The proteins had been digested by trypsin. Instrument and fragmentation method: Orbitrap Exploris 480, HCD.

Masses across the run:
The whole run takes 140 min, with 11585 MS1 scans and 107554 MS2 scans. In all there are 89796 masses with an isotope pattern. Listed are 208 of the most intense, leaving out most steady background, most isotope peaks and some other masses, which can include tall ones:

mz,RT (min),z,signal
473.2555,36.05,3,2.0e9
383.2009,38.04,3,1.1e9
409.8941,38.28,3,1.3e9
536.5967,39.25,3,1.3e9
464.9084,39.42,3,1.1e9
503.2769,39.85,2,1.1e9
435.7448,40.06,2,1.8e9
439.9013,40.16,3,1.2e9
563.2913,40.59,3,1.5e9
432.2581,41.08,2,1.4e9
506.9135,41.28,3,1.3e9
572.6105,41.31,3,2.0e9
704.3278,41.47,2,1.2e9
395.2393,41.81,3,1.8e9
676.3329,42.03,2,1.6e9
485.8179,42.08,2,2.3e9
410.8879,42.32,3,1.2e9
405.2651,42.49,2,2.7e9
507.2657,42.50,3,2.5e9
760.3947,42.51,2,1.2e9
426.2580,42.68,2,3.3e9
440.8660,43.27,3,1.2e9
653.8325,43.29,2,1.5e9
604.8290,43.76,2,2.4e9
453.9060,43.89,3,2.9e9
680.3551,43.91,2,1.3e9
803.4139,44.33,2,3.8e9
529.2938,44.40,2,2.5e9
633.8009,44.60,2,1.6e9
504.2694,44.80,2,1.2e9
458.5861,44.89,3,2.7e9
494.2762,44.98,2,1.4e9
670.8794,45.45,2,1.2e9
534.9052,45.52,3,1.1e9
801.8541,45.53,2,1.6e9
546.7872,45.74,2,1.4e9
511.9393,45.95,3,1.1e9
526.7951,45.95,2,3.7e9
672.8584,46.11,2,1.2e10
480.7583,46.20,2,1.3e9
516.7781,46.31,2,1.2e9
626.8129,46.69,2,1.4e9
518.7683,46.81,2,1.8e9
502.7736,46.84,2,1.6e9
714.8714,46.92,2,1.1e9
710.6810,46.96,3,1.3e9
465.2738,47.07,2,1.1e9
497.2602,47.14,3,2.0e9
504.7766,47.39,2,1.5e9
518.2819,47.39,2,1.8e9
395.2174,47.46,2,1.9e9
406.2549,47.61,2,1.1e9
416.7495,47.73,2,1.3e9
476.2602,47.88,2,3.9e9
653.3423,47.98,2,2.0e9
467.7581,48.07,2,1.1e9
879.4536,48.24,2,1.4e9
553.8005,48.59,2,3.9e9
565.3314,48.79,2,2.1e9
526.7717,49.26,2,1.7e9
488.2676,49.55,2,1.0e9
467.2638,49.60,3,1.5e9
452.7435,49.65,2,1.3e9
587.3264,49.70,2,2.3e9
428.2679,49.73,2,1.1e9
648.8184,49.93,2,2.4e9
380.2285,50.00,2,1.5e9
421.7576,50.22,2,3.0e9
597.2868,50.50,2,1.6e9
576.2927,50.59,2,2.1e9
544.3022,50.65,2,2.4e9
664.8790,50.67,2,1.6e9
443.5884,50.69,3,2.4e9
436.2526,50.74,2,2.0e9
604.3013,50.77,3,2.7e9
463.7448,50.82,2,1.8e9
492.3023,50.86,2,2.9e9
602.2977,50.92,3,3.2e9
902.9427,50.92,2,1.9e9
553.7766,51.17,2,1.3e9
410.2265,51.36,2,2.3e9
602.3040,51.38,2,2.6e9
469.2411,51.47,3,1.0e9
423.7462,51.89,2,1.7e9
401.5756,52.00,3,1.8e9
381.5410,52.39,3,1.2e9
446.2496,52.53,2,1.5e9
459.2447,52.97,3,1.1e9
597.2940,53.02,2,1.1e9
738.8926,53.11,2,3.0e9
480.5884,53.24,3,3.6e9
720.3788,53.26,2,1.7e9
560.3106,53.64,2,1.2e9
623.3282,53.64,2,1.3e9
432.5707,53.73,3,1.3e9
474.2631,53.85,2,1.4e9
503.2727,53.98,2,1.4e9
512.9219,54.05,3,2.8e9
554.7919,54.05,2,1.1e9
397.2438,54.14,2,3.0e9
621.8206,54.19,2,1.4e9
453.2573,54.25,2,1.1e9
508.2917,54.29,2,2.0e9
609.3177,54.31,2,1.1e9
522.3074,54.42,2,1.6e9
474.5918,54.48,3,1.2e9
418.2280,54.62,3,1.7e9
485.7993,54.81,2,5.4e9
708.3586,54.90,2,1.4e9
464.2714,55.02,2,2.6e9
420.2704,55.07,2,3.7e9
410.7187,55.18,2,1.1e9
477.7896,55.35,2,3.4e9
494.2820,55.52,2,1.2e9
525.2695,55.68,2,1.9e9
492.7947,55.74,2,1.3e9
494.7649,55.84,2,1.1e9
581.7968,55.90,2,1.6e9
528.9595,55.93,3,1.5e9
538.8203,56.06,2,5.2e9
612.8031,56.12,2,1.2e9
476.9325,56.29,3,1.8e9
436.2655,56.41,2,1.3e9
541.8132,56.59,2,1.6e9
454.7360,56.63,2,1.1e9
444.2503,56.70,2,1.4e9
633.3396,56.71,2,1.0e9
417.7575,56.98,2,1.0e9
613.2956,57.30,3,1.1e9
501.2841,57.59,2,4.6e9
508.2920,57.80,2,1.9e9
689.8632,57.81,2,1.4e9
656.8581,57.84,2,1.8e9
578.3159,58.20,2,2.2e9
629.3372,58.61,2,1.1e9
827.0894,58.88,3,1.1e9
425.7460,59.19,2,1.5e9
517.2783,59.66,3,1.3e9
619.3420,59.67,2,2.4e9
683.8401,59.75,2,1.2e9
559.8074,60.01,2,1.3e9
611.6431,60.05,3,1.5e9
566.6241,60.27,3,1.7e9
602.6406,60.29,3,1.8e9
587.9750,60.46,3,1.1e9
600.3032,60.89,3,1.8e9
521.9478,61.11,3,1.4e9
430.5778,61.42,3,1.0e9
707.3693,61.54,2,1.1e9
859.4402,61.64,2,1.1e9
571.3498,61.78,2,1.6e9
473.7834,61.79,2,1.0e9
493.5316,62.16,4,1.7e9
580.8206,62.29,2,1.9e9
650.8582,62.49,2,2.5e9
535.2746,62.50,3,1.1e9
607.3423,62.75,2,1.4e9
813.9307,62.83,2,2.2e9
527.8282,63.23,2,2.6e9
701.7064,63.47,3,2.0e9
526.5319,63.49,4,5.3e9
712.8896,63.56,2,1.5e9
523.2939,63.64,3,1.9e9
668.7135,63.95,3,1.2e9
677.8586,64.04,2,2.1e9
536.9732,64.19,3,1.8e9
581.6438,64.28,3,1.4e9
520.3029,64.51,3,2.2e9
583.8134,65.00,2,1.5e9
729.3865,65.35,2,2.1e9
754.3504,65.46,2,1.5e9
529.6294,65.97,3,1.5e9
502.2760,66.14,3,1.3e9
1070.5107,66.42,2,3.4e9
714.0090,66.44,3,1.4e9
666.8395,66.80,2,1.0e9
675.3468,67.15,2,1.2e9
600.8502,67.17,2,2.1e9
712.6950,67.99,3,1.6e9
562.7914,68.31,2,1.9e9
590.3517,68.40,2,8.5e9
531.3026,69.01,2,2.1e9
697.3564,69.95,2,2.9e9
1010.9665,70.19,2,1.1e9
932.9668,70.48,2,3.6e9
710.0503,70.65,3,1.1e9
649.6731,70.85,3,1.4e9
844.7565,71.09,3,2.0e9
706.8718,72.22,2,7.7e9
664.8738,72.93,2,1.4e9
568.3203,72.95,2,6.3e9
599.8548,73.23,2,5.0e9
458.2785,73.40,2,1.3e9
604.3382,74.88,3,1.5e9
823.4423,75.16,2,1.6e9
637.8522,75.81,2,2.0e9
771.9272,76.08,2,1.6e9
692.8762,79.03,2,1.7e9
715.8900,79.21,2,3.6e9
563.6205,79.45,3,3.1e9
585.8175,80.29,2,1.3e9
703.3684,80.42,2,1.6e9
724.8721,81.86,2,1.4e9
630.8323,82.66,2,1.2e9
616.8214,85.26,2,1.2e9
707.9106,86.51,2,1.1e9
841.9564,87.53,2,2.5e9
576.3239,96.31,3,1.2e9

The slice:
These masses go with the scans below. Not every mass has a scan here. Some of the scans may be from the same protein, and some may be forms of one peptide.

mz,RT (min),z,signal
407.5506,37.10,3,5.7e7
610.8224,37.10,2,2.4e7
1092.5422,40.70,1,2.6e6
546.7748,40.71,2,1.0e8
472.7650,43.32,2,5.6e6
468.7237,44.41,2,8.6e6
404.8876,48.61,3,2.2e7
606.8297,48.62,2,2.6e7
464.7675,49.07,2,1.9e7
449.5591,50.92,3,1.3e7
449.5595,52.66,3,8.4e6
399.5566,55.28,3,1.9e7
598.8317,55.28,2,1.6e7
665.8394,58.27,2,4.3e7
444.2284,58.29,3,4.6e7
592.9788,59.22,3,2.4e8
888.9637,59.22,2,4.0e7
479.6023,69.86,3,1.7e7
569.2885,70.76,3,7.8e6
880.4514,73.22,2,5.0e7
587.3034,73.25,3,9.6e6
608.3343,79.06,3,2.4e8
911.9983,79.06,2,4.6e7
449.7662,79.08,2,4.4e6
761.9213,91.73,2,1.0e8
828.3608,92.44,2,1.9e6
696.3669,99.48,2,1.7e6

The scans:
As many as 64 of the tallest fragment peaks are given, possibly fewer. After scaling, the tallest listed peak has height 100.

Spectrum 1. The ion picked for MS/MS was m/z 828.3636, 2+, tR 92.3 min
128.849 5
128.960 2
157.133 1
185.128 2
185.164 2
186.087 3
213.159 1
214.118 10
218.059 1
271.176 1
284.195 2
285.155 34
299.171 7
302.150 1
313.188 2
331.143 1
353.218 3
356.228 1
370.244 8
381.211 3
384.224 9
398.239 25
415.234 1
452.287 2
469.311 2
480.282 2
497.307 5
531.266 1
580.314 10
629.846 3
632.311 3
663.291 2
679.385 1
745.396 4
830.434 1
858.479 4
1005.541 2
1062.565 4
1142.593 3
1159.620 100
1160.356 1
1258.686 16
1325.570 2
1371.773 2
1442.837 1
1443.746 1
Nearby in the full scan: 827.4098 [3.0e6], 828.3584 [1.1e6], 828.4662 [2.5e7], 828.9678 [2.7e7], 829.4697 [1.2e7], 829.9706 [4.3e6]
Fragment annotation: nothing assigned
Possible sequences: no peptide assigned
Several fragments fit a peptide of similar m/z: VNAIVPGFLLTNQNR, 2+, precursor 828.47. Ions: b2 214.118, b3 285.155, b4 398.239, b5 497.307, y4 531.266, y5 632.311, y6 745.396, y7 858.479, y8 1005.541, y9 1062.565, y10 1159.620, y11 1258.686, y12 1371.773

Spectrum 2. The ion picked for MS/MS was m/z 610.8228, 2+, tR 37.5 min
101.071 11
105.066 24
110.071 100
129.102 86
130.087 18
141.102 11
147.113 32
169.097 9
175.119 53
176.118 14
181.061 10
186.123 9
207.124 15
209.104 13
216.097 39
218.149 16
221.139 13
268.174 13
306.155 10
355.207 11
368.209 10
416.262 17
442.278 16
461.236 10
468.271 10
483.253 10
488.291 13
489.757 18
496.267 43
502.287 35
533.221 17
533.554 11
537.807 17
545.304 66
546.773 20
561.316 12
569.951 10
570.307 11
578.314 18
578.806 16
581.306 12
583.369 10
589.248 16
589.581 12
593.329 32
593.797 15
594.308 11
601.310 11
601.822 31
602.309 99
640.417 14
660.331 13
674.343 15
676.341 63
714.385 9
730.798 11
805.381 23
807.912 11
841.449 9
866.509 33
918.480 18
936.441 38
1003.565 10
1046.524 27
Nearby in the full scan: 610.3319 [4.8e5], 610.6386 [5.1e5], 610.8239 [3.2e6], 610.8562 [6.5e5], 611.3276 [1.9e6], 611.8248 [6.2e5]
Fragment annotation:
y1 +R: 175.119
y3 +LQ: 416.262
y4 +E: 545.304
y5 +D: 660.331
y7 +FE: 936.441
y8^2 +R: 546.773
b4: 561.316
b5 +D: 676.341
b6 +E: 805.381
b8 +LQ: 1046.524
b2-NH3: 268.174
parent-H2O^2: 601.822
parent-NH3^2: 602.309
Imm-Q: 101.071
Possible sequences:
1. KRFEDELQR - 99%
From: Biotin/lipoyl-binding protein (DW712_00480, A0A414LKQ7, Bacteroides intestinalis)

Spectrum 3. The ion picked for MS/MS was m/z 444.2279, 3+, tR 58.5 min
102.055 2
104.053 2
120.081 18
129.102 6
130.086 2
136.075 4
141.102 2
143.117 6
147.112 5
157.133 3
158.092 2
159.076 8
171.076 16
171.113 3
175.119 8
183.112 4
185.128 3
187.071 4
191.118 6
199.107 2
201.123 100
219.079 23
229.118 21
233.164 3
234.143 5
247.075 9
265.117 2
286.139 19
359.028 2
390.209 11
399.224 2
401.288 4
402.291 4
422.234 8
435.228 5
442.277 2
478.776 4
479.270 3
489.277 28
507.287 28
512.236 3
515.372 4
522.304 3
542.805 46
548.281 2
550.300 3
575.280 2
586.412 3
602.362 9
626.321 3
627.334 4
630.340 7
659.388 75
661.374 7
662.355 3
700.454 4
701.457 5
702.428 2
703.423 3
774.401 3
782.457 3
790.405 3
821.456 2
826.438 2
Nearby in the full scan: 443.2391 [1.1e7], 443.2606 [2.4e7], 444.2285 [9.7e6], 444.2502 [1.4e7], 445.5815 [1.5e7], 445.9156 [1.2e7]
Fragment annotation:
y1 +R: 175.119
y6: 630.340
y8^2 +GR: 422.234
y9^2 +I: 478.776
y10^2 +G: 507.287
y11^2 +A: 542.805
b2 +DM: 247.075
y1-NH3: 158.092
y8-NH3: 826.438
a2: 219.079
Imm-M: 104.053
Possible sequences:
1. DMAGIGRPGMLGR - 99%
From: Biotin/lipoyl-binding protein (DW712_00480, A0A414LKQ7, Bacteroides intestinalis)
Likely interfering peptide: DLGLVNTR, 2+, precursor 444.25. Ions: b2 229.118, b3 286.139, y3 390.209, b4 399.224, y4 489.277, y5 602.362

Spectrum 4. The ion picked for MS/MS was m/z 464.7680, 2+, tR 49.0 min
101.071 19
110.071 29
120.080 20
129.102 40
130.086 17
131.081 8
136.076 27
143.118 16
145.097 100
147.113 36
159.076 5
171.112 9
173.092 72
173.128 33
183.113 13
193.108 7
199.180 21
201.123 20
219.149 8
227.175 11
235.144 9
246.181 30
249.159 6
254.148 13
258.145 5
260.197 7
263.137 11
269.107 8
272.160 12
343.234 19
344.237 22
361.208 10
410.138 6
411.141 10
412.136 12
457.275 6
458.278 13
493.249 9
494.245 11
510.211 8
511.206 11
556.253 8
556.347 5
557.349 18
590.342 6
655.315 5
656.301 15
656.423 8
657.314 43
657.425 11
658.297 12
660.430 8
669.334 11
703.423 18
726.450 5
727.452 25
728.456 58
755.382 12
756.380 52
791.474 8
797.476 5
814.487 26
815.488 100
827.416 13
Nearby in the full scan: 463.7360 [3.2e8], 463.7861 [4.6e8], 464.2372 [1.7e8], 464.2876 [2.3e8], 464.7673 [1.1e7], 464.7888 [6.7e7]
Fragment annotation:
y1 +K: 147.113
y2 +L: 260.197
y6: 660.430
y7 +M: 791.474
b2 +HM: 269.107
b5 +SSL: 556.253
b6 +L: 669.334
y1-H2O: 129.102
y1-NH3: 130.086
Imm-H: 110.071
Possible sequences:
1. HMSSLLLK - 90%
From: Biotin/lipoyl-binding protein (DW712_00480, A0A414LKQ7, Bacteroides intestinalis)
Likely interfering peptide: ISAVVNPVK, 2+, precursor 463.79. Ions: b2 201.123, y2 246.181, b3 272.160, y3 343.234, y4 457.275, y5 556.347, y7 726.450

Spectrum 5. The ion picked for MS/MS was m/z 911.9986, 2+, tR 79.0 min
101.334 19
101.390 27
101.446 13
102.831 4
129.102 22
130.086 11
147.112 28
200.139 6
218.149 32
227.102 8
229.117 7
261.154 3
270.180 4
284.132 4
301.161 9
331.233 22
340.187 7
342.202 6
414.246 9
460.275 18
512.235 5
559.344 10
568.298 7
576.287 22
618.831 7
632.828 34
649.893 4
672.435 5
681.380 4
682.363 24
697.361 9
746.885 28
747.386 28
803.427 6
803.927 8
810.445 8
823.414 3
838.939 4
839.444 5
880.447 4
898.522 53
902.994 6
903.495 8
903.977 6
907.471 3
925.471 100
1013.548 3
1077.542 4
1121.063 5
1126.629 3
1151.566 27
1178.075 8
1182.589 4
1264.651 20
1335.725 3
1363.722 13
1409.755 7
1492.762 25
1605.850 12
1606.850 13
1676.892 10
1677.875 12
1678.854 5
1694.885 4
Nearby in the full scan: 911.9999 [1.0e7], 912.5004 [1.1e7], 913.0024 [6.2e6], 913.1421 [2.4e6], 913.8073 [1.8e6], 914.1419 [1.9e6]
Fragment annotation:
y1 +K: 147.112
y2 +A: 218.149
y3 +L: 331.233
y4 +E: 460.275
y5 +V: 559.344
y8 +PEI: 898.522
y9 +D: 1013.548
y10 +L: 1126.629
y13 +PGE: 1409.755
b3 +SGR: 301.161
b4 +L: 414.246
b7 +PGE: 697.361
b8 +L: 810.445
b9 +D: 925.471
b11 +PE: 1151.566
b11^2: 576.287
b12 +I: 1264.651
b12^2: 632.828
b13 +V: 1363.722
b13^2: 682.363
b14 +E: 1492.762
b14^2: 746.885
b15 +L: 1605.850
b15^2: 803.427
b16 +A: 1676.892
b16^2: 838.939
y1-H2O: 129.102
y1-NH3: 130.086
y2-H2O: 200.139
b3-NH3: 284.132
a13: 1335.725
parent-H2O^2: 902.994
internal PE: 227.102
internal LD: 229.117
internal PEI: 340.187
internal EIV: 342.202
internal PGELD: 512.235
internal PEIVE: 568.298
internal PEIVEL: 681.380
b14^2 isotope: 747.386
b15^2 isotope: 803.927
b16^2 isotope: 839.444
parent-H2O^2 isotope: 903.495
b15 isotope: 1606.850
Possible sequences:
1. SGRLPGELDPEIVELAK - 99%
From: Biotin/lipoyl-binding protein (DW712_00480, A0A414LKQ7, Bacteroides intestinalis)

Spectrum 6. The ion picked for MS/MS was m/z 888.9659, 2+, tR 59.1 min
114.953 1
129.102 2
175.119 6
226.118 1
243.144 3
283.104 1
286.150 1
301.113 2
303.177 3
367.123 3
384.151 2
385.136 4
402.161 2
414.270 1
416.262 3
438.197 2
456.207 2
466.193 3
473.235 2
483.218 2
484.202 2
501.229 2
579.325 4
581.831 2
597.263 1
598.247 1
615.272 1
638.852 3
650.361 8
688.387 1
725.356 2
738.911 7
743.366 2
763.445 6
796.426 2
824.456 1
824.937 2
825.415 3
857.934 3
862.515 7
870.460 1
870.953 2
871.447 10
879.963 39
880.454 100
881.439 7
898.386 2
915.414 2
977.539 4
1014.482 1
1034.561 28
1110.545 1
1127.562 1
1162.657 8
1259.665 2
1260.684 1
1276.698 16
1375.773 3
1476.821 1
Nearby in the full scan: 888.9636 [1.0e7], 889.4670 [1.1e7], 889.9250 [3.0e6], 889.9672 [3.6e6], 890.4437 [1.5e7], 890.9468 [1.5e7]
Fragment annotation:
y1 +R: 175.119
y2 +Q: 303.177
y3 +I: 416.262
y4 +Y: 579.325
y5 +A: 650.361
y6 +I: 763.445
y7 +V: 862.515
y8 +D: 977.539
y9 +G: 1034.561
y10 +K: 1162.657
y10^2: 581.831
y11 +N: 1276.698
y11^2: 638.852
y12 +V: 1375.773
y12^2: 688.387
y13 +T: 1476.821
y13^2: 738.911
y14^2 +D: 796.426
y15^2 +G: 824.937
b3 +QGD: 301.113
b4 +T: 402.161
b5 +V: 501.229
b6 +N: 615.272
b7 +K: 743.366
b9 +GD: 915.414
b10 +V: 1014.482
b11 +I: 1127.562
y2-NH3: 286.150
y11-NH3: 1259.665
b3-H2O: 283.104
b4-H2O: 384.151
b4-NH3: 385.136
b5-H2O: 483.218
b5-NH3: 484.202
b6-H2O: 597.263
b6-NH3: 598.247
b7-H2O: 725.356
b9-NH3: 898.386
b11-NH3: 1110.545
a5: 473.235
parent-H2O^2: 879.963
parent-NH3^2: 880.454
internal NK: 243.144
Possible sequences:
1. QGDTVNKGDVIAYIQR - 99%
From: Biotin/lipoyl-binding protein (DW712_00480, A0A414LKQ7, Bacteroides intestinalis)

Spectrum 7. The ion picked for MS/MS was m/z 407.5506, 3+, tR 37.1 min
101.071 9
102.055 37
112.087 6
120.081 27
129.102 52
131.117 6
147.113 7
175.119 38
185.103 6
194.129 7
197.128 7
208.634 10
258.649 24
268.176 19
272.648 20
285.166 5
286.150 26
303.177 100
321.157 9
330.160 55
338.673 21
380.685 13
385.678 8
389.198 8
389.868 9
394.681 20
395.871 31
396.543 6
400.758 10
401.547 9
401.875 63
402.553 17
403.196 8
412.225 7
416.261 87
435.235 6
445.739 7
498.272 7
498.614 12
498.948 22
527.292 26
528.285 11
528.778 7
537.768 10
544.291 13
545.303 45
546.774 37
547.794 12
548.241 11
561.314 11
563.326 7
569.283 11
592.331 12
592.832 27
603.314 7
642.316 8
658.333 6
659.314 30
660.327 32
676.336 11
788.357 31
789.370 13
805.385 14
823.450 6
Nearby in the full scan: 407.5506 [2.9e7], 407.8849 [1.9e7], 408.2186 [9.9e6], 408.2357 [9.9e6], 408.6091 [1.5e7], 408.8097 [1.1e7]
Same neutral mass as scan 2, in a different charge state and at about the same time. Recurring here: scan 2's b4, b5, b6, y1, y3, y4, y5 and y8^2.
Fragment annotation:
y1 +R: 175.119
y2 +Q: 303.177
y3 +L: 416.261
y3^2: 208.634
y4 +E: 545.303
y5 +D: 660.327
y6 +E: 789.370
y8^2 +RF: 546.774
b4: 561.314
b5 +D: 676.336
b5^2: 338.673
b6 +E: 805.385
b6^2: 403.196
y2-H2O: 285.166
y2-NH3: 286.150
y4-H2O: 527.292
y5-H2O: 642.316
y8-H2O^2: 537.768
b2-NH3: 268.176
b4-NH3: 544.291
b4-NH3^2: 272.648
b5-H2O: 658.333
b5-NH3: 659.314
b5-NH3^2: 330.160
b6-NH3: 788.357
b6-NH3^2: 394.681
parent-H2O^3: 401.547
parent-NH3^3: 401.875
internal RFED: 548.241
Imm-Q: 101.071
Imm-E: 102.055
Imm-R-NH3: 112.087
Imm-F: 120.081
Possible sequences:
1. KRFEDELQR - 99%
From: Biotin/lipoyl-binding protein (DW712_00480, A0A414LKQ7, Bacteroides intestinalis)

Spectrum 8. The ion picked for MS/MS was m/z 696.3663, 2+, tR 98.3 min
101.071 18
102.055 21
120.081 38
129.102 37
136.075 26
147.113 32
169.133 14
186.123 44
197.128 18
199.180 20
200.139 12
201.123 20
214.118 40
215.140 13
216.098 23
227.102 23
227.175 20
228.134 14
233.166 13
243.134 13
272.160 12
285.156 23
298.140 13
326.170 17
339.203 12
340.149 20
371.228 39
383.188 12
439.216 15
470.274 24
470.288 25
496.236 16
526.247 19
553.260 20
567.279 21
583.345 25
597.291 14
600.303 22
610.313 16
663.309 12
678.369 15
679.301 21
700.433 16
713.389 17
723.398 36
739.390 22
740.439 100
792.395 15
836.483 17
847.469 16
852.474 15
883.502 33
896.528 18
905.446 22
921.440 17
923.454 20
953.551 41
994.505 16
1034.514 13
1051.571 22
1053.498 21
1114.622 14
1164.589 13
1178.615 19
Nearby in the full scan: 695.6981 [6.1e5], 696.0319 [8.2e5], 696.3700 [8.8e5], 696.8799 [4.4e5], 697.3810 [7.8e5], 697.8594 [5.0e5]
Fragment annotation:
y1 +K: 147.113
y7: 847.469
y8 +M(+15.99): 994.505
y10 +AL: 1178.615
b2 +NV: 214.118
b3 +A: 285.156
y1-H2O: 129.102
y10-CH4SO: 1114.622
a2: 186.123
Imm-Q: 101.071
Possible sequences:
1. NVALM(+15.99)NVM(+15.99)QLVK - 90%
From: Biotin/lipoyl-binding protein (DW712_00480, A0A414LKQ7, Bacteroides intestinalis)
Likely interfering peptide: RPMPQLISQIELAAM(+15.99)QDK, 3+, precursor 695.70. Ions: b5 610.313, y6 679.301, b6 723.398, y7 792.395, b7 836.483, y9 1034.514, b9 1051.571

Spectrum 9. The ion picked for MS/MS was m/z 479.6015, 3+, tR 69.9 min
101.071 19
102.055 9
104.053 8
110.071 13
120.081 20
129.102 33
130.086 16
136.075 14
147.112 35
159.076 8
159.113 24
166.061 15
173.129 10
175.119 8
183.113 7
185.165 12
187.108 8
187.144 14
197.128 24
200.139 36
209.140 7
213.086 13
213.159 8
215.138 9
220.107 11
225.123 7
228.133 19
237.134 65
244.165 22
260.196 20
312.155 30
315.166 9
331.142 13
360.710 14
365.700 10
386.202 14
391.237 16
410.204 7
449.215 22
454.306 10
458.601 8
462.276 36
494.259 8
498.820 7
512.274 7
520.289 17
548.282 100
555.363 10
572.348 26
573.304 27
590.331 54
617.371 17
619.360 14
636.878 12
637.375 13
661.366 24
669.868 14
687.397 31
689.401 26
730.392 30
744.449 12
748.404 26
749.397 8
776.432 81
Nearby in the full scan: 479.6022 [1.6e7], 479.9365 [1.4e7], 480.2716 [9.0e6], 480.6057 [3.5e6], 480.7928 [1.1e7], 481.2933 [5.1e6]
Fragment annotation:
y1 +K: 147.112
y2 +L: 260.196
y3 +M: 391.237
y4 +A: 462.276
y5 +Q: 590.331
y6 +V: 689.401
y7 +S: 776.432
b2 +VH: 237.134
b4 +PD: 449.215
b5 +V: 548.282
b6 +I: 661.366
b7 +S: 748.404
y1-H2O: 129.102
y1-NH3: 130.086
y5-NH3: 573.304
b7-H2O: 730.392
b7-H2O^2: 365.700
a2: 209.140
a5: 520.289
internal SV-CO: 159.113
internal VI-CO: 185.165
internal SV: 187.108
internal VQ-CO: 200.139
internal PD: 213.086
internal VI: 213.159
internal VQ: 228.133
internal PDV: 312.155
internal SVQ: 315.166
internal QAM: 331.142
internal SVQA: 386.202
internal PDVIS: 512.274
Imm-Q: 101.071
Imm-M: 104.053
Imm-H: 110.071
Possible sequences:
1. VHPDVISVQAMLK - 99%
From: Biotin/lipoyl-binding protein (DW712_00480, A0A414LKQ7, Bacteroides intestinalis)

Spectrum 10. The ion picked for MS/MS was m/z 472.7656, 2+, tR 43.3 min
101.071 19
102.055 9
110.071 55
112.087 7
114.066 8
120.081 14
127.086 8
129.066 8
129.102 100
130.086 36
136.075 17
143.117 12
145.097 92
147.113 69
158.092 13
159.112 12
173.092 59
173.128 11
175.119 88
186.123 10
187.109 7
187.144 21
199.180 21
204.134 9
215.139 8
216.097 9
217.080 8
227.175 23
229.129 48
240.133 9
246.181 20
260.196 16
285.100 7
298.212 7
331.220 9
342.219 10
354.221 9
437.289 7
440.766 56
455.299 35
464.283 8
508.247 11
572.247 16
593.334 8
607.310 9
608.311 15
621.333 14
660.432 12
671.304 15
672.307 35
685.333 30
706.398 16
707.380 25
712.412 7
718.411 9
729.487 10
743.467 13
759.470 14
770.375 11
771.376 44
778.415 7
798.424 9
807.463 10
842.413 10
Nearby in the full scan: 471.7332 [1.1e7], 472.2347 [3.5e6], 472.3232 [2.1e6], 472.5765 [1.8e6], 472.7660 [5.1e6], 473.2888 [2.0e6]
Relative to scan 4, this peptide measures about 16.00 Da heavier. Recurring here: that scan's y1, y2 and y6. Shifted by that mass: that scan's b2 to 285.100, b5 to 572.247, b6 to 685.333, y7 to 807.463.
Fragment annotation:
y1 +K: 147.113
y2 +L: 260.196
y6: 660.432
y7 +M(+15.99): 807.463
b2 +HM(+15.99): 285.100
b5 +SSL: 572.247
b6 +L: 685.333
b7 +L: 798.424
y1-H2O: 129.102
y1-NH3: 130.086
y7-CH4SO: 743.467
b5-CH4SO: 508.247
b6-CH4SO: 621.333
parent-CH4SO^2: 440.766
Imm-H: 110.071
Possible sequences:
1. HM(+15.99)SSLLLK - 99%
From: Biotin/lipoyl-binding protein (DW712_00480, A0A414LKQ7, Bacteroides intestinalis)

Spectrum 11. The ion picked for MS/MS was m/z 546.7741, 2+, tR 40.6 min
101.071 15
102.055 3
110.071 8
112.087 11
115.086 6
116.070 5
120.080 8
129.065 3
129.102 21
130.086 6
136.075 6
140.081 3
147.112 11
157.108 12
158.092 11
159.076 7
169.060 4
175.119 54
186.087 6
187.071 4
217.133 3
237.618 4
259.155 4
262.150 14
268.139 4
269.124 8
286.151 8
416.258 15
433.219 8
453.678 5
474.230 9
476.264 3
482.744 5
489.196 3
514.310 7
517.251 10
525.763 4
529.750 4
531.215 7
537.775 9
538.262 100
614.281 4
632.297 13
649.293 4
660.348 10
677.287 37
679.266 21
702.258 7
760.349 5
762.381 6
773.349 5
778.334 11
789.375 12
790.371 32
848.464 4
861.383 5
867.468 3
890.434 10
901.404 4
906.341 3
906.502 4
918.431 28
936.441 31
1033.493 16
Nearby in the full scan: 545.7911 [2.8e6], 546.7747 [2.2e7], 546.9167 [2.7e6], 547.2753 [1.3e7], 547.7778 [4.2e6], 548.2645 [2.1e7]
Compared with scan 7, this peptide measures about 128.10 Da lighter. Recurring here: scan 7's y1, y3 and y6. Shifted by that mass: that scan's b4 to 433.219 (b3 here), b6 to 677.287 (b5 here).
Fragment annotation:
y1 +R: 175.119
y3 +LQ: 416.258
y6 +EDE: 789.375
y7 +F: 936.441
b3 +RFE: 433.219
b5 +DE: 677.287
b6 +L: 790.371
b7 +Q: 918.431
y1-H2O: 157.108
y1-NH3: 158.092
y2-NH3: 286.151
b4-NH3: 531.215
b6-NH3: 773.349
b7-NH3: 901.404
a5: 649.293
a6: 762.381
a7: 890.434
parent-NH3^2: 538.262
Imm-Q: 101.071
Imm-E: 102.055
Imm-R-NH3: 112.087
Imm-F: 120.080
Possible sequences:
1. RFEDELQR - 99%
From: Biotin/lipoyl-binding protein (DW712_00480, A0A414LKQ7, Bacteroides intestinalis)
Likely interfering peptide: DREYDVTQGTPDSR, 3+, precursor 546.91. Ions: y2 262.150, y4 474.230, y6 632.297, b5 679.266, b6 778.334

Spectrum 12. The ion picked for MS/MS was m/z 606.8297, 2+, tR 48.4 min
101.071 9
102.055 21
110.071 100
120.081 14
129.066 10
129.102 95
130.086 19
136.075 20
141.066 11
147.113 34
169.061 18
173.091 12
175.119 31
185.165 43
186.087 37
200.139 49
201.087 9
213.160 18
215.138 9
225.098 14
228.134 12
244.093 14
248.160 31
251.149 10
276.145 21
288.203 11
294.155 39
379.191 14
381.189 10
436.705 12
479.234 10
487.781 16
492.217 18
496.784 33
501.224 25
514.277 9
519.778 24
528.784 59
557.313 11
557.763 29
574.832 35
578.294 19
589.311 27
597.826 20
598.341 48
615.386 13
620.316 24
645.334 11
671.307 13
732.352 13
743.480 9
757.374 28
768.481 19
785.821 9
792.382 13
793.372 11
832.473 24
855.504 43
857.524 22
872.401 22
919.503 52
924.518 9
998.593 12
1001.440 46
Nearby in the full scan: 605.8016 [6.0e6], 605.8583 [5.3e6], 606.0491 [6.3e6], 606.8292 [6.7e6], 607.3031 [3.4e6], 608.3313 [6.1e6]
Fragment annotation:
y1 +R: 175.119
y2 +L: 288.203
y7: 832.473
y8 +S: 919.503
y9^2 +H: 528.784
b3 +GVH: 294.155
b4 +S: 381.189
b10^2: 519.778
y5-NH3: 645.334
y8-CH4SO: 855.504
y9-CH4SO^2: 496.784
b3-H2O: 276.145
a2: 129.102
parent-CH4SO^2: 574.832
parent-H2O^2: 597.826
Imm-H: 110.071
Possible sequences:
1. GVHSGINM(+15.99)ILR - 99%
From: Biotin/lipoyl-binding protein (DW712_00480, A0A414LKQ7, Bacteroides intestinalis)

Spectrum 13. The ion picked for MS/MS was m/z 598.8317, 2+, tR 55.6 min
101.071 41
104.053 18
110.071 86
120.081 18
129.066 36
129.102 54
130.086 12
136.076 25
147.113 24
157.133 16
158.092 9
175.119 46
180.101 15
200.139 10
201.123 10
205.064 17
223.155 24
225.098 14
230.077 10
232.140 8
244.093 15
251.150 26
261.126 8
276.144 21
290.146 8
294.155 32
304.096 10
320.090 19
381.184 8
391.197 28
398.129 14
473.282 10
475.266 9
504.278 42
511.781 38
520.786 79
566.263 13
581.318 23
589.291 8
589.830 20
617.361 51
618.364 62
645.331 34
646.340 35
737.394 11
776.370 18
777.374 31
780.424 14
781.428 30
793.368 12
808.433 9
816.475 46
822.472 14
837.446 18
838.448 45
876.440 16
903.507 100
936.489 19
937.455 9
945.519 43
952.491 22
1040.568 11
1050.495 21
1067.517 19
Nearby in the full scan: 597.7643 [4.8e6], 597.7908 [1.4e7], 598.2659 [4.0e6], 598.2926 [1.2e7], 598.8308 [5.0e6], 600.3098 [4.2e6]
Relative to scan 12, this peptide measures about 16.00 Da lighter. Recurring here: that scan's b3, b4 and y1. Shifted by that mass, divided by the ion's charge: that scan's b10^2 to 511.781, y7 to 816.475, y8 to 903.507, y9^2 to 520.786.
Fragment annotation:
y1 +R: 175.119
y7: 816.475
y8 +S: 903.507
y9 +H: 1040.568
y9^2: 520.786
b3 +GVH: 294.155
b4 +S: 381.184
b10^2: 511.781
y1-NH3: 158.092
b3-H2O: 276.144
a2: 129.102
parent-H2O^2: 589.830
Imm-M: 104.053
Imm-H: 110.071
Possible sequences:
1. GVHSGINMILR - 90%
From: Biotin/lipoyl-binding protein (DW712_00480, A0A414LKQ7, Bacteroides intestinalis)
Likely interfering peptide: GADNGYLLTDR, 2+, precursor 597.79. Ions: b2 129.066, b3 244.093, y2 290.146, y4 504.278, y5 617.361, y6 780.424, y7 837.446

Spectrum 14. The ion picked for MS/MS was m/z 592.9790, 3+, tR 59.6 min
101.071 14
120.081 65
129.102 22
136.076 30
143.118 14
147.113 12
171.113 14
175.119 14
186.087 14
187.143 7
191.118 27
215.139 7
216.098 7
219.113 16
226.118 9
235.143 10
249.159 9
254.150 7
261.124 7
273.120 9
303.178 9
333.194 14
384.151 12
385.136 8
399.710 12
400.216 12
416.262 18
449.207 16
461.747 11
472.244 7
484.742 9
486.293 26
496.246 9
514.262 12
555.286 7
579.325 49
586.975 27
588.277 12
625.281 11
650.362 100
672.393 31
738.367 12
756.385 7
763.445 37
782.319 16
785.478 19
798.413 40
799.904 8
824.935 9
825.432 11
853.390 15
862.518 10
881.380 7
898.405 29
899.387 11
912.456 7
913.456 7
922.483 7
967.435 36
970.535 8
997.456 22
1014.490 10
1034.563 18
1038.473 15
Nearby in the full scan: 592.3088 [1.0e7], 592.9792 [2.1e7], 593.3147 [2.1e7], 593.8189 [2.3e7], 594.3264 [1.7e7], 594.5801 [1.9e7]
The same neutral mass as scan 6, at another charge and at about the same time. Recurring here: that scan's y2, y3, y4, y5, y6, y7, y9 and y15^2.
Fragment annotation:
y1 +R: 175.119
y2 +Q: 303.178
y3 +I: 416.262
y4 +Y: 579.325
y5 +A: 650.362
y6 +I: 763.445
y7 +V: 862.518
y9 +GD: 1034.563
y15^2: 824.935
b2 +QG: 186.087
b10: 1014.490
b4-H2O: 384.151
b4-NH3: 385.136
b9-H2O^2: 449.207
b10-NH3: 997.456
b11-H2O^2: 555.286
a1: 101.071
a3: 273.120
parent-H2O^3: 586.975
internal KGDV: 400.216
Imm-Y: 136.076
y15^2 isotope: 825.432
Possible sequences:
1. QGDTVNKGDVIAYIQR - 99%
From: Biotin/lipoyl-binding protein (DW712_00480, A0A414LKQ7, Bacteroides intestinalis)
Likely interfering peptide: FANDLEDYAK, 2+, precursor 593.27. Ions: y1 147.113, b2 219.113, y5 625.281, y6 738.367, y7 853.390, y8 967.435, y9 1038.473

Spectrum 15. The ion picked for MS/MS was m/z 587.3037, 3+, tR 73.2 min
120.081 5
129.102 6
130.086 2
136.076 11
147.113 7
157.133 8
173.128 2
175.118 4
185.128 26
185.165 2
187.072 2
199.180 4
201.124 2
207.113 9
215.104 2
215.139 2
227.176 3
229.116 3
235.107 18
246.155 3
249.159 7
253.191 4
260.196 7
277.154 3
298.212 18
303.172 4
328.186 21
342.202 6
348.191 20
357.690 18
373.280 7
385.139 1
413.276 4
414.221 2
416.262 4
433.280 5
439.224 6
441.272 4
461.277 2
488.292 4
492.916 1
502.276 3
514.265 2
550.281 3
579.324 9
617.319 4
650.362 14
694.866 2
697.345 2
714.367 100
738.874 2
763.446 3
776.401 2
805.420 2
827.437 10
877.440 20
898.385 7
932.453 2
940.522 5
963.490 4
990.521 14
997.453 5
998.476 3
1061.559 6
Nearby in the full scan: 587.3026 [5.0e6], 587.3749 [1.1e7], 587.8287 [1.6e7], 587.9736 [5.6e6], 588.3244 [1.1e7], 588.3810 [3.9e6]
Against scan 14, this peptide measures about 17.03 Da lighter. The peaks in common include scan 14's y1, y2, y3, y4, y5 and y6. Moved by the same mass: scan 14's b10 to 997.453.
Fragment annotation:
y1 +R: 175.118
y2 +Q: 303.172
y3 +I: 416.262
y4 +Y: 579.324
y5 +A: 650.362
y6 +I: 763.446
b4: 385.139
b9: 898.385
b10 +V: 997.453
Imm-Y: 136.076
Possible sequences:
1. (-17.03)-QGDTVNKGDVIAYIQR - 90%
From: Biotin/lipoyl-binding protein (DW712_00480, A0A414LKQ7, Bacteroides intestinalis)
Likely interfering peptide: IALYPELEAR, 2+, precursor 587.83. Ions: b2 185.128, y2 246.155, b3 298.212, b4 461.277, y7 877.440, y8 990.521, y9 1061.559

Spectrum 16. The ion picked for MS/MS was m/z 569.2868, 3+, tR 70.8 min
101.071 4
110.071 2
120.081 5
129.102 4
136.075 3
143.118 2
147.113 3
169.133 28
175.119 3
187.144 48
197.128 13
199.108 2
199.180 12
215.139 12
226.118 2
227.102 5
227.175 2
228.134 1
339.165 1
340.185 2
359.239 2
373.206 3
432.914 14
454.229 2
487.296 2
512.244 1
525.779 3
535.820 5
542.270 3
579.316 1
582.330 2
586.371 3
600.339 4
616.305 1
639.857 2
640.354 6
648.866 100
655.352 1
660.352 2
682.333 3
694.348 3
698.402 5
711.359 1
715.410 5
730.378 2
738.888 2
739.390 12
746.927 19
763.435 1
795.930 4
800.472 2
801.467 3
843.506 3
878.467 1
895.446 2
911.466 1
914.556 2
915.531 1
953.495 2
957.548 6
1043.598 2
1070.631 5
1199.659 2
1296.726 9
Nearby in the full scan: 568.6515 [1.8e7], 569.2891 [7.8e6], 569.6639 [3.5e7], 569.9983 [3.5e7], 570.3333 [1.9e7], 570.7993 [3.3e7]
Fragment annotation:
y1 +K: 147.113
y4 +EFR: 579.316
y5 +D: 694.348
y7 +AL: 878.467
b2 +PQ: 226.118
b5 +LNY: 616.305
y1-H2O: 129.102
y5-NH3^2: 339.165
Imm-Q: 101.071
Imm-F: 120.081
Imm-Y: 136.075
Possible sequences:
1. PQLNYPDALDEFRK - 60%
From: Biotin/lipoyl-binding protein (DW712_00480, A0A414LKQ7, Bacteroides intestinalis), if the peptide is right

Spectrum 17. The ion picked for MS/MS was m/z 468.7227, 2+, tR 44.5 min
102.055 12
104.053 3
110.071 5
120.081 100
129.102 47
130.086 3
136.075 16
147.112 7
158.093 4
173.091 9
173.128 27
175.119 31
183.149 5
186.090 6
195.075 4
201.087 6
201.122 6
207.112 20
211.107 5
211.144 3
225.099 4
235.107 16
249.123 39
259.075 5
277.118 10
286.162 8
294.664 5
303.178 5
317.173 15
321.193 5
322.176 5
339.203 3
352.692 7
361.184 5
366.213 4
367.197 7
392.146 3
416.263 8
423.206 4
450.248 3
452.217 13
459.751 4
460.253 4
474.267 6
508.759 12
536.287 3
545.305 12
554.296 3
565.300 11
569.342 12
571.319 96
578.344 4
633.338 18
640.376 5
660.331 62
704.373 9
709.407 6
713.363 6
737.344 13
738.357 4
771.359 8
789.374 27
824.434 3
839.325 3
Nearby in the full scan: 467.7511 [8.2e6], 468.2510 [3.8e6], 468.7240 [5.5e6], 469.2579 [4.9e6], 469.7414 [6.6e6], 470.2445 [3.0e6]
Against scan 11, this peptide measures about 156.10 Da lighter. Recurring here: scan 11's y1, y3 and y6. Moved by the same mass: that scan's b3 to 277.118 (b2 here).
Fragment annotation:
y1 +R: 175.119
y2 +Q: 303.178
y3 +L: 416.263
y4 +E: 545.305
y5 +D: 660.331
y6 +E: 789.374
b2 +FE: 277.118
b3 +D: 392.146
y1-NH3: 158.093
y6-H2O: 771.359
a2: 249.123
Imm-E: 102.055
Imm-F: 120.081
Possible sequences:
1. FEDELQR - 99%
From: Biotin/lipoyl-binding protein (DW712_00480, A0A414LKQ7, Bacteroides intestinalis)

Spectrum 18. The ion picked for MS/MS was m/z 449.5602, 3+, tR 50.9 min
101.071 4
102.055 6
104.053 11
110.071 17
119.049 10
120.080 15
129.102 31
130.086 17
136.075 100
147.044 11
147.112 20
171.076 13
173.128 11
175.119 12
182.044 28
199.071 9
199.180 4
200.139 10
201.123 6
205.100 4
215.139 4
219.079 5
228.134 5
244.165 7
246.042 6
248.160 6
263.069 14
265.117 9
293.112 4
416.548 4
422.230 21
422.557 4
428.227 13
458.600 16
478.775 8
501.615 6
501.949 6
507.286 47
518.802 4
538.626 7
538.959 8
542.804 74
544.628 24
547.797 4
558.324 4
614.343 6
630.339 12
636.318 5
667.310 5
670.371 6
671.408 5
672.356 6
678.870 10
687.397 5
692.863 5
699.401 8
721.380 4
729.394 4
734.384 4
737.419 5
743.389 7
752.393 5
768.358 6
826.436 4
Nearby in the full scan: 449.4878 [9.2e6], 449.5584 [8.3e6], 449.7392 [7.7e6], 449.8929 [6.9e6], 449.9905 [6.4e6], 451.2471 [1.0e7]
Compared with scan 3, this peptide measures about 16.00 Da heavier. Recurring here: that scan's y1, y6, y8^2, y9^2, y10^2 and y11^2. Shifted by that mass: that scan's b2 to 263.069.
Fragment annotation:
y1 +R: 175.119
y6: 630.339
y8^2 +GR: 422.230
y9^2 +I: 478.775
y10^2 +G: 507.286
y11^2 +A: 542.804
b2 +DM(+15.99): 263.069
y8-NH3: 826.436
b2-CH4SO: 199.071
parent-CH4SO^3: 428.227
internal GIG: 228.134
Imm-M: 104.053
Possible sequences:
1. DM(+15.99)AGIGRPGMLGR - 99%
From: Biotin/lipoyl-binding protein (DW712_00480, A0A414LKQ7, Bacteroides intestinalis)

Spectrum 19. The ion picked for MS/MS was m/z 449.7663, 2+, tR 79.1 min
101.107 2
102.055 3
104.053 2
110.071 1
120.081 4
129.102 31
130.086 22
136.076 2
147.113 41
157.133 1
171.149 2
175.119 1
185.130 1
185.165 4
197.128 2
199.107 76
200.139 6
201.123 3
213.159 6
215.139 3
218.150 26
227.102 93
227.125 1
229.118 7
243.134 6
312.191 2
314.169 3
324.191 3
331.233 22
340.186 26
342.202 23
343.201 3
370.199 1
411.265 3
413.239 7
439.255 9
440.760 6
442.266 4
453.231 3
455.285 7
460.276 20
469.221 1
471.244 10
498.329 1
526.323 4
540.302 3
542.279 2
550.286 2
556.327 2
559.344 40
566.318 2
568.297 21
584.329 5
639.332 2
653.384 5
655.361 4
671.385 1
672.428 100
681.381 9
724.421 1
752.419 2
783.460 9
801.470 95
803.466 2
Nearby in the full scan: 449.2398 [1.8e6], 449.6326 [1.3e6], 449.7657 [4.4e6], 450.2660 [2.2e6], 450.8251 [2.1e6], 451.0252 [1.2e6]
Compared with scan 5, the neutral mass is about 924.46 Da lighter. The two peak together, so the shorter may have broken off the longer in the ion source. Recurring here: that scan's y1, y2, y3, y4 and y5. Moved by the same mass: scan 5's b11 to 227.102 (b2 here), b12 to 340.186 (b3 here), b13 to 439.255 (b4 here), b14 to 568.297 (b5 here), b15 to 681.381 (b6 here).
Fragment annotation:
y1 +K: 147.113
y2 +A: 218.150
y3 +L: 331.233
y4 +E: 460.276
y5 +V: 559.344
y6 +I: 672.428
y7 +E: 801.470
b2 +PE: 227.102
b3 +I: 340.186
b4 +V: 439.255
b5 +E: 568.297
b6 +L: 681.381
b7 +A: 752.419
y1-H2O: 129.102
y1-NH3: 130.086
y2-H2O: 200.139
y2-NH3: 201.123
y4-H2O: 442.266
y7-H2O: 783.460
b5-H2O: 550.286
a2: 199.107
a3: 312.191
a5: 540.302
a6: 653.384
a7: 724.421
parent-H2O^2: 440.760
internal LA-CO: 157.133
internal LA: 185.130
internal IV-CO: 185.165
internal IV: 213.159
internal EI-CO: 215.139
internal VE: 229.118
internal EI: 243.134
internal ELA: 314.169
internal EIV-H2O: 324.191
internal EIV: 342.202
internal VELA: 413.239
internal IVEL: 455.285
internal EIVE: 471.244
Imm-K: 101.107
Imm-E: 102.055
Possible sequences:
1. PEIVELAK - 99%
From: Biotin/lipoyl-binding protein (DW712_00480, A0A414LKQ7, Bacteroides intestinalis)

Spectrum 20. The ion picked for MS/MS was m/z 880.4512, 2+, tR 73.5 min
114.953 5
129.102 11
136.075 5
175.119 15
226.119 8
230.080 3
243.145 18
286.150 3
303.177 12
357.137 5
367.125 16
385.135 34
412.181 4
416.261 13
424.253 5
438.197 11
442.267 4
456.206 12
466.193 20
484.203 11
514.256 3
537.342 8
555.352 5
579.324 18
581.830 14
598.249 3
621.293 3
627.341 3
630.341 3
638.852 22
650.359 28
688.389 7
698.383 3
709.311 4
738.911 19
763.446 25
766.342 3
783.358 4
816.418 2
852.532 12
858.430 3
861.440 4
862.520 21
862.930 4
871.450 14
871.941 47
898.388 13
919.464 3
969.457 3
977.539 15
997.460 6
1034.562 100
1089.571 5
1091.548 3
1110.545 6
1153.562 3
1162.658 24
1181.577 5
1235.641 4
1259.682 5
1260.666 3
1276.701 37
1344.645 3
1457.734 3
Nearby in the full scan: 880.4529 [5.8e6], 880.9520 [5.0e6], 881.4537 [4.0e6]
The same neutral mass as scan 15, in a different charge state and at about the same time. The peaks in common include scan 15's b9, b10, y1, y2, y3, y4, y5 and y6.
Fragment annotation:
y1 +R: 175.119
y2 +Q: 303.177
y3 +I: 416.261
y4 +Y: 579.324
y5 +A: 650.359
y6 +I: 763.446
y7 +V: 862.520
y8 +D: 977.539
y9 +G: 1034.562
y10 +K: 1162.658
y10^2: 581.830
y11 +N: 1276.701
y11^2: 638.852
y12^2 +V: 688.389
y13^2 +T: 738.911
b4: 385.135
b5 +V: 484.203
b6 +N: 598.249
b8 +KG: 783.358
b9 +D: 898.388
b10 +V: 997.460
b11 +I: 1110.545
b12 +A: 1181.577
b13 +Y: 1344.645
b14 +I: 1457.734
y2-NH3: 286.150
y11-NH3: 1259.682
y11-NH3^2: 630.341
y15-NH3^2: 816.418
b4-H2O: 367.125
b5-H2O: 466.193
b7-NH3: 709.311
b8-NH3: 766.342
a4: 357.137
a5: 456.206
a10: 969.457
parent-H2O^2: 871.450
parent-NH3^2: 871.941
internal NK: 243.145
Imm-Y: 136.075
Possible sequences:
1. (-17.03)-QGDTVNKGDVIAYIQR - 99%
From: Biotin/lipoyl-binding protein (DW712_00480, A0A414LKQ7, Bacteroides intestinalis)

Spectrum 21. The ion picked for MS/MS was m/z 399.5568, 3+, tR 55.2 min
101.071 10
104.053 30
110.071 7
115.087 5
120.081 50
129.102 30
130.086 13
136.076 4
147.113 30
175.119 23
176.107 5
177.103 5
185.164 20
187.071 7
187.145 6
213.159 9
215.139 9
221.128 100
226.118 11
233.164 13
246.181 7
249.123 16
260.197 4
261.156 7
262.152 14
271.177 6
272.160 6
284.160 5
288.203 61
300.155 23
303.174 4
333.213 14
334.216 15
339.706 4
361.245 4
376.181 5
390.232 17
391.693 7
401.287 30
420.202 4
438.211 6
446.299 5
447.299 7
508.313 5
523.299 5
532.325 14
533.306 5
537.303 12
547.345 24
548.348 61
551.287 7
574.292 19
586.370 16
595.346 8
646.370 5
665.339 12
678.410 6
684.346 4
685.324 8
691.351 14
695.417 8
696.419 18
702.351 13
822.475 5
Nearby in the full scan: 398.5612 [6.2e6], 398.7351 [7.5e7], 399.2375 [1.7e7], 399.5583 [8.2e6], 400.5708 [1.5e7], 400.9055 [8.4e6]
Fragment annotation:
y1 +R: 175.119
y2 +L: 288.203
y3 +I: 401.287
y4 +M: 532.325
y5 +N: 646.370
b5: 438.211
b6 +I: 551.287
b7 +N: 665.339
y2-NH3: 271.177
b5-H2O: 420.202
a2: 129.102
a6: 523.299
Imm-M: 104.053
Imm-H: 110.071
Possible sequences:
1. GVHSGINMILR - 99%
From: Biotin/lipoyl-binding protein (DW712_00480, A0A414LKQ7, Bacteroides intestinalis)
Likely interfering peptide: MDKNISFTLK, 3+, precursor 399.55. Ions: y1 147.113, y2 260.197, y3 361.245, y4 508.313, y5 595.346, y7 822.475

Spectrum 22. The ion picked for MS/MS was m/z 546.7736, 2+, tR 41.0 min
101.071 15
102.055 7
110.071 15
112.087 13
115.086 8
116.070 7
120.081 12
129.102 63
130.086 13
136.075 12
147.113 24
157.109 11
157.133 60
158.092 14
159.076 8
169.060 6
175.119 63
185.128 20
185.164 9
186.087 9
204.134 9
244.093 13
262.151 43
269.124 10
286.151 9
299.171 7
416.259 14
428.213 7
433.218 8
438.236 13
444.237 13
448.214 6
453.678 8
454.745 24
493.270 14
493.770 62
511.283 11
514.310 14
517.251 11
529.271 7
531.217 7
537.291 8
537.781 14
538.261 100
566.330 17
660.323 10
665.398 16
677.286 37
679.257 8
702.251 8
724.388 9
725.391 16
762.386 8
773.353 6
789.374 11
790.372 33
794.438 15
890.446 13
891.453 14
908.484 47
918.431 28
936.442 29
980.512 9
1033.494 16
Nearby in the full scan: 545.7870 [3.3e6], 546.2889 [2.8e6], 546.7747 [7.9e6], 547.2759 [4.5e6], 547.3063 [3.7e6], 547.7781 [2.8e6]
The same precursor as scan 11 and at about the same time. Recurring here: scan 11's b3, b5, b6, b7, y1, y3, y6 and y7.
Fragment annotation:
y1 +R: 175.119
y3 +LQ: 416.259
y5 +DE: 660.323
y6 +E: 789.374
y7 +F: 936.442
b3 +RFE: 433.218
b5 +DE: 677.286
b6 +L: 790.372
b7 +Q: 918.431
y1-H2O: 157.109
y1-NH3: 158.092
y2-NH3: 286.151
b4-NH3: 531.217
b6-NH3: 773.353
parent-NH3^2: 538.261
Imm-Q: 101.071
Imm-E: 102.055
Imm-R-NH3: 112.087
Imm-F: 120.081
Possible sequences:
1. RFEDELQR - 99%
From: Biotin/lipoyl-binding protein (DW712_00480, A0A414LKQ7, Bacteroides intestinalis)
Likely interfering peptide: ALNEVKSFGK, 2+, precursor 546.81. Ions: y1 147.113, b2 185.128, y2 204.134, b3 299.171, b4 428.213, y4 438.236, y5 566.330, y6 665.398, y7 794.438, y8 908.484

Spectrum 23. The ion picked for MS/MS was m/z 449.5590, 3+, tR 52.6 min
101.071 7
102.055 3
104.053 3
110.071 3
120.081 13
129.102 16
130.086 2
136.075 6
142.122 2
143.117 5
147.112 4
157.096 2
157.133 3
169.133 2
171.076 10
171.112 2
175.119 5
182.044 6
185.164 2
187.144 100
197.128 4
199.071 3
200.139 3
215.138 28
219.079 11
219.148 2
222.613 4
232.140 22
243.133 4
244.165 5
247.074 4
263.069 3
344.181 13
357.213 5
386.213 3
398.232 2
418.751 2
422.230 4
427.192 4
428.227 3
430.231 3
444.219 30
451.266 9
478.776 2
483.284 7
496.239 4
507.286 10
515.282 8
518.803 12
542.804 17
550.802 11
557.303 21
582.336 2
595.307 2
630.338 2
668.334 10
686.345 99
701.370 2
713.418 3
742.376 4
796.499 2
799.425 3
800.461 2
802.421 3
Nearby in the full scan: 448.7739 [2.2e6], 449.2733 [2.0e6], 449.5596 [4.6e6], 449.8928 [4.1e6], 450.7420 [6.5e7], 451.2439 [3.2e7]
The same precursor as scan 18, but 2 min later. Recurring here: that scan's b2, y1, y6, y8^2, y9^2, y10^2 and y11^2.
Fragment annotation:
y1 +R: 175.119
y2 +G: 232.140
y6: 630.338
y8^2 +GR: 422.230
y9^2 +I: 478.776
y10^2 +G: 507.286
y11^2 +A: 542.804
b2 +DM(+15.99): 263.069
b2-CH4SO: 199.071
parent-CH4SO^3: 428.227
Imm-M: 104.053
Possible sequences:
1. DM(+15.99)AGIGRPGMLGR - 90%
From: Biotin/lipoyl-binding protein (DW712_00480, A0A414LKQ7, Bacteroides intestinalis)

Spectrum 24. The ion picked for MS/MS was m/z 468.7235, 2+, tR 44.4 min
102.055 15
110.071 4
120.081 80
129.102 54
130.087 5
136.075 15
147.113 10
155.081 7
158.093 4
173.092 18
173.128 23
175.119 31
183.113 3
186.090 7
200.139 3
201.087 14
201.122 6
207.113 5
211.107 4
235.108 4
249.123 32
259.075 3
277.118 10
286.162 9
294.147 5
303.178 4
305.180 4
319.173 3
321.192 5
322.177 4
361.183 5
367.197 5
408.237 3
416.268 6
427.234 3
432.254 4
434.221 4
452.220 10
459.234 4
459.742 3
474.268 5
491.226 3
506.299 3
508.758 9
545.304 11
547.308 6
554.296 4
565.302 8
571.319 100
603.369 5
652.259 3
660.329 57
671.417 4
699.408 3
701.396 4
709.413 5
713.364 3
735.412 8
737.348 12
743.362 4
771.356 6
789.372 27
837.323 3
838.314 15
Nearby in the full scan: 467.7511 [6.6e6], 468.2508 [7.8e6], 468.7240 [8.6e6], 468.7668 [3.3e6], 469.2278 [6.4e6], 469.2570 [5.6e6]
The same precursor as scan 17 and at about the same time. Shared peaks include scan 17's b2, y1, y2, y4, y5 and y6.
Fragment annotation:
y1 +R: 175.119
y2 +Q: 303.178
y4 +EL: 545.304
y5 +D: 660.329
y6 +E: 789.372
b2 +FE: 277.118
y1-NH3: 158.093
y6-H2O: 771.356
a2: 249.123
Imm-E: 102.055
Imm-F: 120.081
Possible sequences:
1. FEDELQR - 99%
From: Biotin/lipoyl-binding protein (DW712_00480, A0A414LKQ7, Bacteroides intestinalis)

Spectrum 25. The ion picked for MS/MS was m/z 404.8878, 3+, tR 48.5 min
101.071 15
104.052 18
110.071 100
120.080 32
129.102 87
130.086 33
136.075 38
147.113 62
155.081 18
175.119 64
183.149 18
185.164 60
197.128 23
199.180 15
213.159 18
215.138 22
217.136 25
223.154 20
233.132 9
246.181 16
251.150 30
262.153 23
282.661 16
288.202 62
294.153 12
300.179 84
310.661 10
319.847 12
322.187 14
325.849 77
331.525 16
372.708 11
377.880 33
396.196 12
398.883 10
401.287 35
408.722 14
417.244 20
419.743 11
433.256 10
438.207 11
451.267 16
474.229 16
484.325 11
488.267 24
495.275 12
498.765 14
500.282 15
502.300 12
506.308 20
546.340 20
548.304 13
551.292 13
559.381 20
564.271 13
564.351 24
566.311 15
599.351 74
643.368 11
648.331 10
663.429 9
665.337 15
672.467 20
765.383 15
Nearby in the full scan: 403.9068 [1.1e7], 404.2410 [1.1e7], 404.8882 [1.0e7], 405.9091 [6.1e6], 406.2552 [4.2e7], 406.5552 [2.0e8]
The same neutral mass as scan 12, in a different charge state and at about the same time. Recurring here: scan 12's b3, y1 and y2.
Fragment annotation:
y1 +R: 175.119
y2 +L: 288.202
y3 +I: 401.287
b3 +GVH: 294.153
b5 +SG: 438.207
b6 +I: 551.292
b7 +N: 665.337
y4-CH4SO: 484.325
a2: 129.102
parent-H2O^3: 398.883
Imm-M: 104.052
Imm-H: 110.071
Possible sequences:
1. GVHSGINM(+15.99)ILR - 99%
From: Biotin/lipoyl-binding protein (DW712_00480, A0A414LKQ7, Bacteroides intestinalis)
Likely interfering peptide: HLVTIVK, 2+, precursor 405.26. Ions: y1 147.113, y2 246.181, b2 251.150, b4 451.267, y5 559.381, b5 564.351, y6 672.467

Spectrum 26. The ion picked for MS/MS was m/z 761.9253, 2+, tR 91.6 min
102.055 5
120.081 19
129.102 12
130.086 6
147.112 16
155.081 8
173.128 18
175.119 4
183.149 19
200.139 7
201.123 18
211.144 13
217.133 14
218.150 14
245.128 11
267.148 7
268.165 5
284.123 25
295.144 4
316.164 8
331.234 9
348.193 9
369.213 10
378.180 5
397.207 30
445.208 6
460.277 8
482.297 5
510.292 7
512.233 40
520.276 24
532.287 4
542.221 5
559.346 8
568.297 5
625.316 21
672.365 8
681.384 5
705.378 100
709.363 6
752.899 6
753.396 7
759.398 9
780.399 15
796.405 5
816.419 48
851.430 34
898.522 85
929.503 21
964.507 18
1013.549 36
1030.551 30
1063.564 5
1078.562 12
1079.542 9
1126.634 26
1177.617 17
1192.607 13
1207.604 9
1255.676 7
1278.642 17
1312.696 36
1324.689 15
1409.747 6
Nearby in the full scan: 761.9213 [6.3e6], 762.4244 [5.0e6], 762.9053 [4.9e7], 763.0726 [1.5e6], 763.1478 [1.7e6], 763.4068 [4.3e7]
Compared with scan 5, the neutral mass is about 300.15 Da lighter. Shared peaks include that scan's y2, y3, y4, y5, y8, y9, y10 and y13. Shifted by that mass: that scan's b7 to 397.207 (b4 here), b8 to 510.292 (b5 here), b9 to 625.316 (b6 here), b13 to 1063.564 (b10 here), b14 to 1192.607 (b11 here).
Fragment annotation:
y1 +K: 147.112
y2 +A: 218.150
y3 +L: 331.234
y4 +E: 460.277
y5 +V: 559.346
y8 +PEI: 898.522
y9 +D: 1013.549
y10 +L: 1126.634
y11 +E: 1255.676
y12 +G: 1312.696
y13 +P: 1409.747
y13^2: 705.378
b2 +LP: 211.144
b3 +G: 268.165
b4 +E: 397.207
b5 +L: 510.292
b6 +D: 625.316
b10: 1063.564
b11 +E: 1192.607
y1-H2O: 129.102
y1-NH3: 130.086
y2-H2O: 200.139
y2-NH3: 201.123
a2: 183.149
a4: 369.213
a5: 482.297
internal PG: 155.081
internal PGE: 284.123
internal PGELD: 512.233
internal PEIVE: 568.297
internal PEIVEL: 681.384
Imm-E: 102.055
Possible sequences:
1. LPGELDPEIVELAK - 99%
From: Biotin/lipoyl-binding protein (DW712_00480, A0A414LKQ7, Bacteroides intestinalis)
Likely interfering peptide: TVFFTIGSAELSPR, 2+, precursor 762.91. Ions: y1 175.119, b3 348.193, y6 672.365, y7 759.398, y8 816.419, y9 929.503, y10 1030.551, y11 1177.617, y12 1324.689

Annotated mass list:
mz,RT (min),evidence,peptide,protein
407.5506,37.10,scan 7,KRFEDELQR,Biotin/lipoyl-binding protein (A0A414LKQ7)
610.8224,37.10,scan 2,KRFEDELQR,Biotin/lipoyl-binding protein (A0A414LKQ7)
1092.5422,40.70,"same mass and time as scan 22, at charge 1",RFEDELQR,Biotin/lipoyl-binding protein (A0A414LKQ7)
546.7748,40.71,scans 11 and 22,RFEDELQR,Biotin/lipoyl-binding protein (A0A414LKQ7)
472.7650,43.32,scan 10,HM(+15.99)SSLLLK,Biotin/lipoyl-binding protein (A0A414LKQ7)
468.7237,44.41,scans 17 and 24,FEDELQR,Biotin/lipoyl-binding protein (A0A414LKQ7)
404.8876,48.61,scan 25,GVHSGINM(+15.99)ILR,Biotin/lipoyl-binding protein (A0A414LKQ7)
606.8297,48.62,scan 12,GVHSGINM(+15.99)ILR,Biotin/lipoyl-binding protein (A0A414LKQ7)
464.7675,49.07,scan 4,HMSSLLLK,Biotin/lipoyl-binding protein (A0A414LKQ7)
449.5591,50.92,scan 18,DM(+15.99)AGIGRPGMLGR,Biotin/lipoyl-binding protein (A0A414LKQ7)
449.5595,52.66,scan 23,DM(+15.99)AGIGRPGMLGR,Biotin/lipoyl-binding protein (A0A414LKQ7)
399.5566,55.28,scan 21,GVHSGINMILR,Biotin/lipoyl-binding protein (A0A414LKQ7)
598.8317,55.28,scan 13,GVHSGINMILR,Biotin/lipoyl-binding protein (A0A414LKQ7)
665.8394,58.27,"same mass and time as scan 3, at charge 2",DMAGIGRPGMLGR,Biotin/lipoyl-binding protein (A0A414LKQ7)
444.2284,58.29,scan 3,DMAGIGRPGMLGR,Biotin/lipoyl-binding protein (A0A414LKQ7)
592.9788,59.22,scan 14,QGDTVNKGDVIAYIQR,Biotin/lipoyl-binding protein (A0A414LKQ7)
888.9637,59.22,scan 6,QGDTVNKGDVIAYIQR,Biotin/lipoyl-binding protein (A0A414LKQ7)
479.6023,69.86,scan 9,VHPDVISVQAMLK,Biotin/lipoyl-binding protein (A0A414LKQ7)
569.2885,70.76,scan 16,PQLNYPDALDEFRK (uncertain),"Biotin/lipoyl-binding protein (A0A414LKQ7), if the peptide is right"
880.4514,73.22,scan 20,(-17.03)-QGDTVNKGDVIAYIQR,Biotin/lipoyl-binding protein (A0A414LKQ7)
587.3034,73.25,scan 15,(-17.03)-QGDTVNKGDVIAYIQR,Biotin/lipoyl-binding protein (A0A414LKQ7)
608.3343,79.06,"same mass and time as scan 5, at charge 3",SGRLPGELDPEIVELAK,Biotin/lipoyl-binding protein (A0A414LKQ7)
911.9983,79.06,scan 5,SGRLPGELDPEIVELAK,Biotin/lipoyl-binding protein (A0A414LKQ7)
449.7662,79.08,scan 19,PEIVELAK,Biotin/lipoyl-binding protein (A0A414LKQ7)
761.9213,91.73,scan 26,LPGELDPEIVELAK,Biotin/lipoyl-binding protein (A0A414LKQ7)
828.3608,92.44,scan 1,unassigned,-
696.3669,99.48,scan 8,NVALM(+15.99)NVM(+15.99)QLVK,Biotin/lipoyl-binding protein (A0A414LKQ7)

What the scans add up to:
- Scans 2, 3, 4, 5, 6, 7, 8, 9, 10, 11, 12, 13, 14, 15, 17, 18, 19, 20, 21, 22, 23, 24, 25 and 26: 12 peptides of Biotin/lipoyl-binding protein (DW712_00480, A0A414LKQ7, Bacteroides intestinalis). These scans cover residues 177-189, 241-253, 292-299, 316-326, 368-379, 399-415, 475-483 and 571-586 of its 591 residues. Scan 16 may belong here too.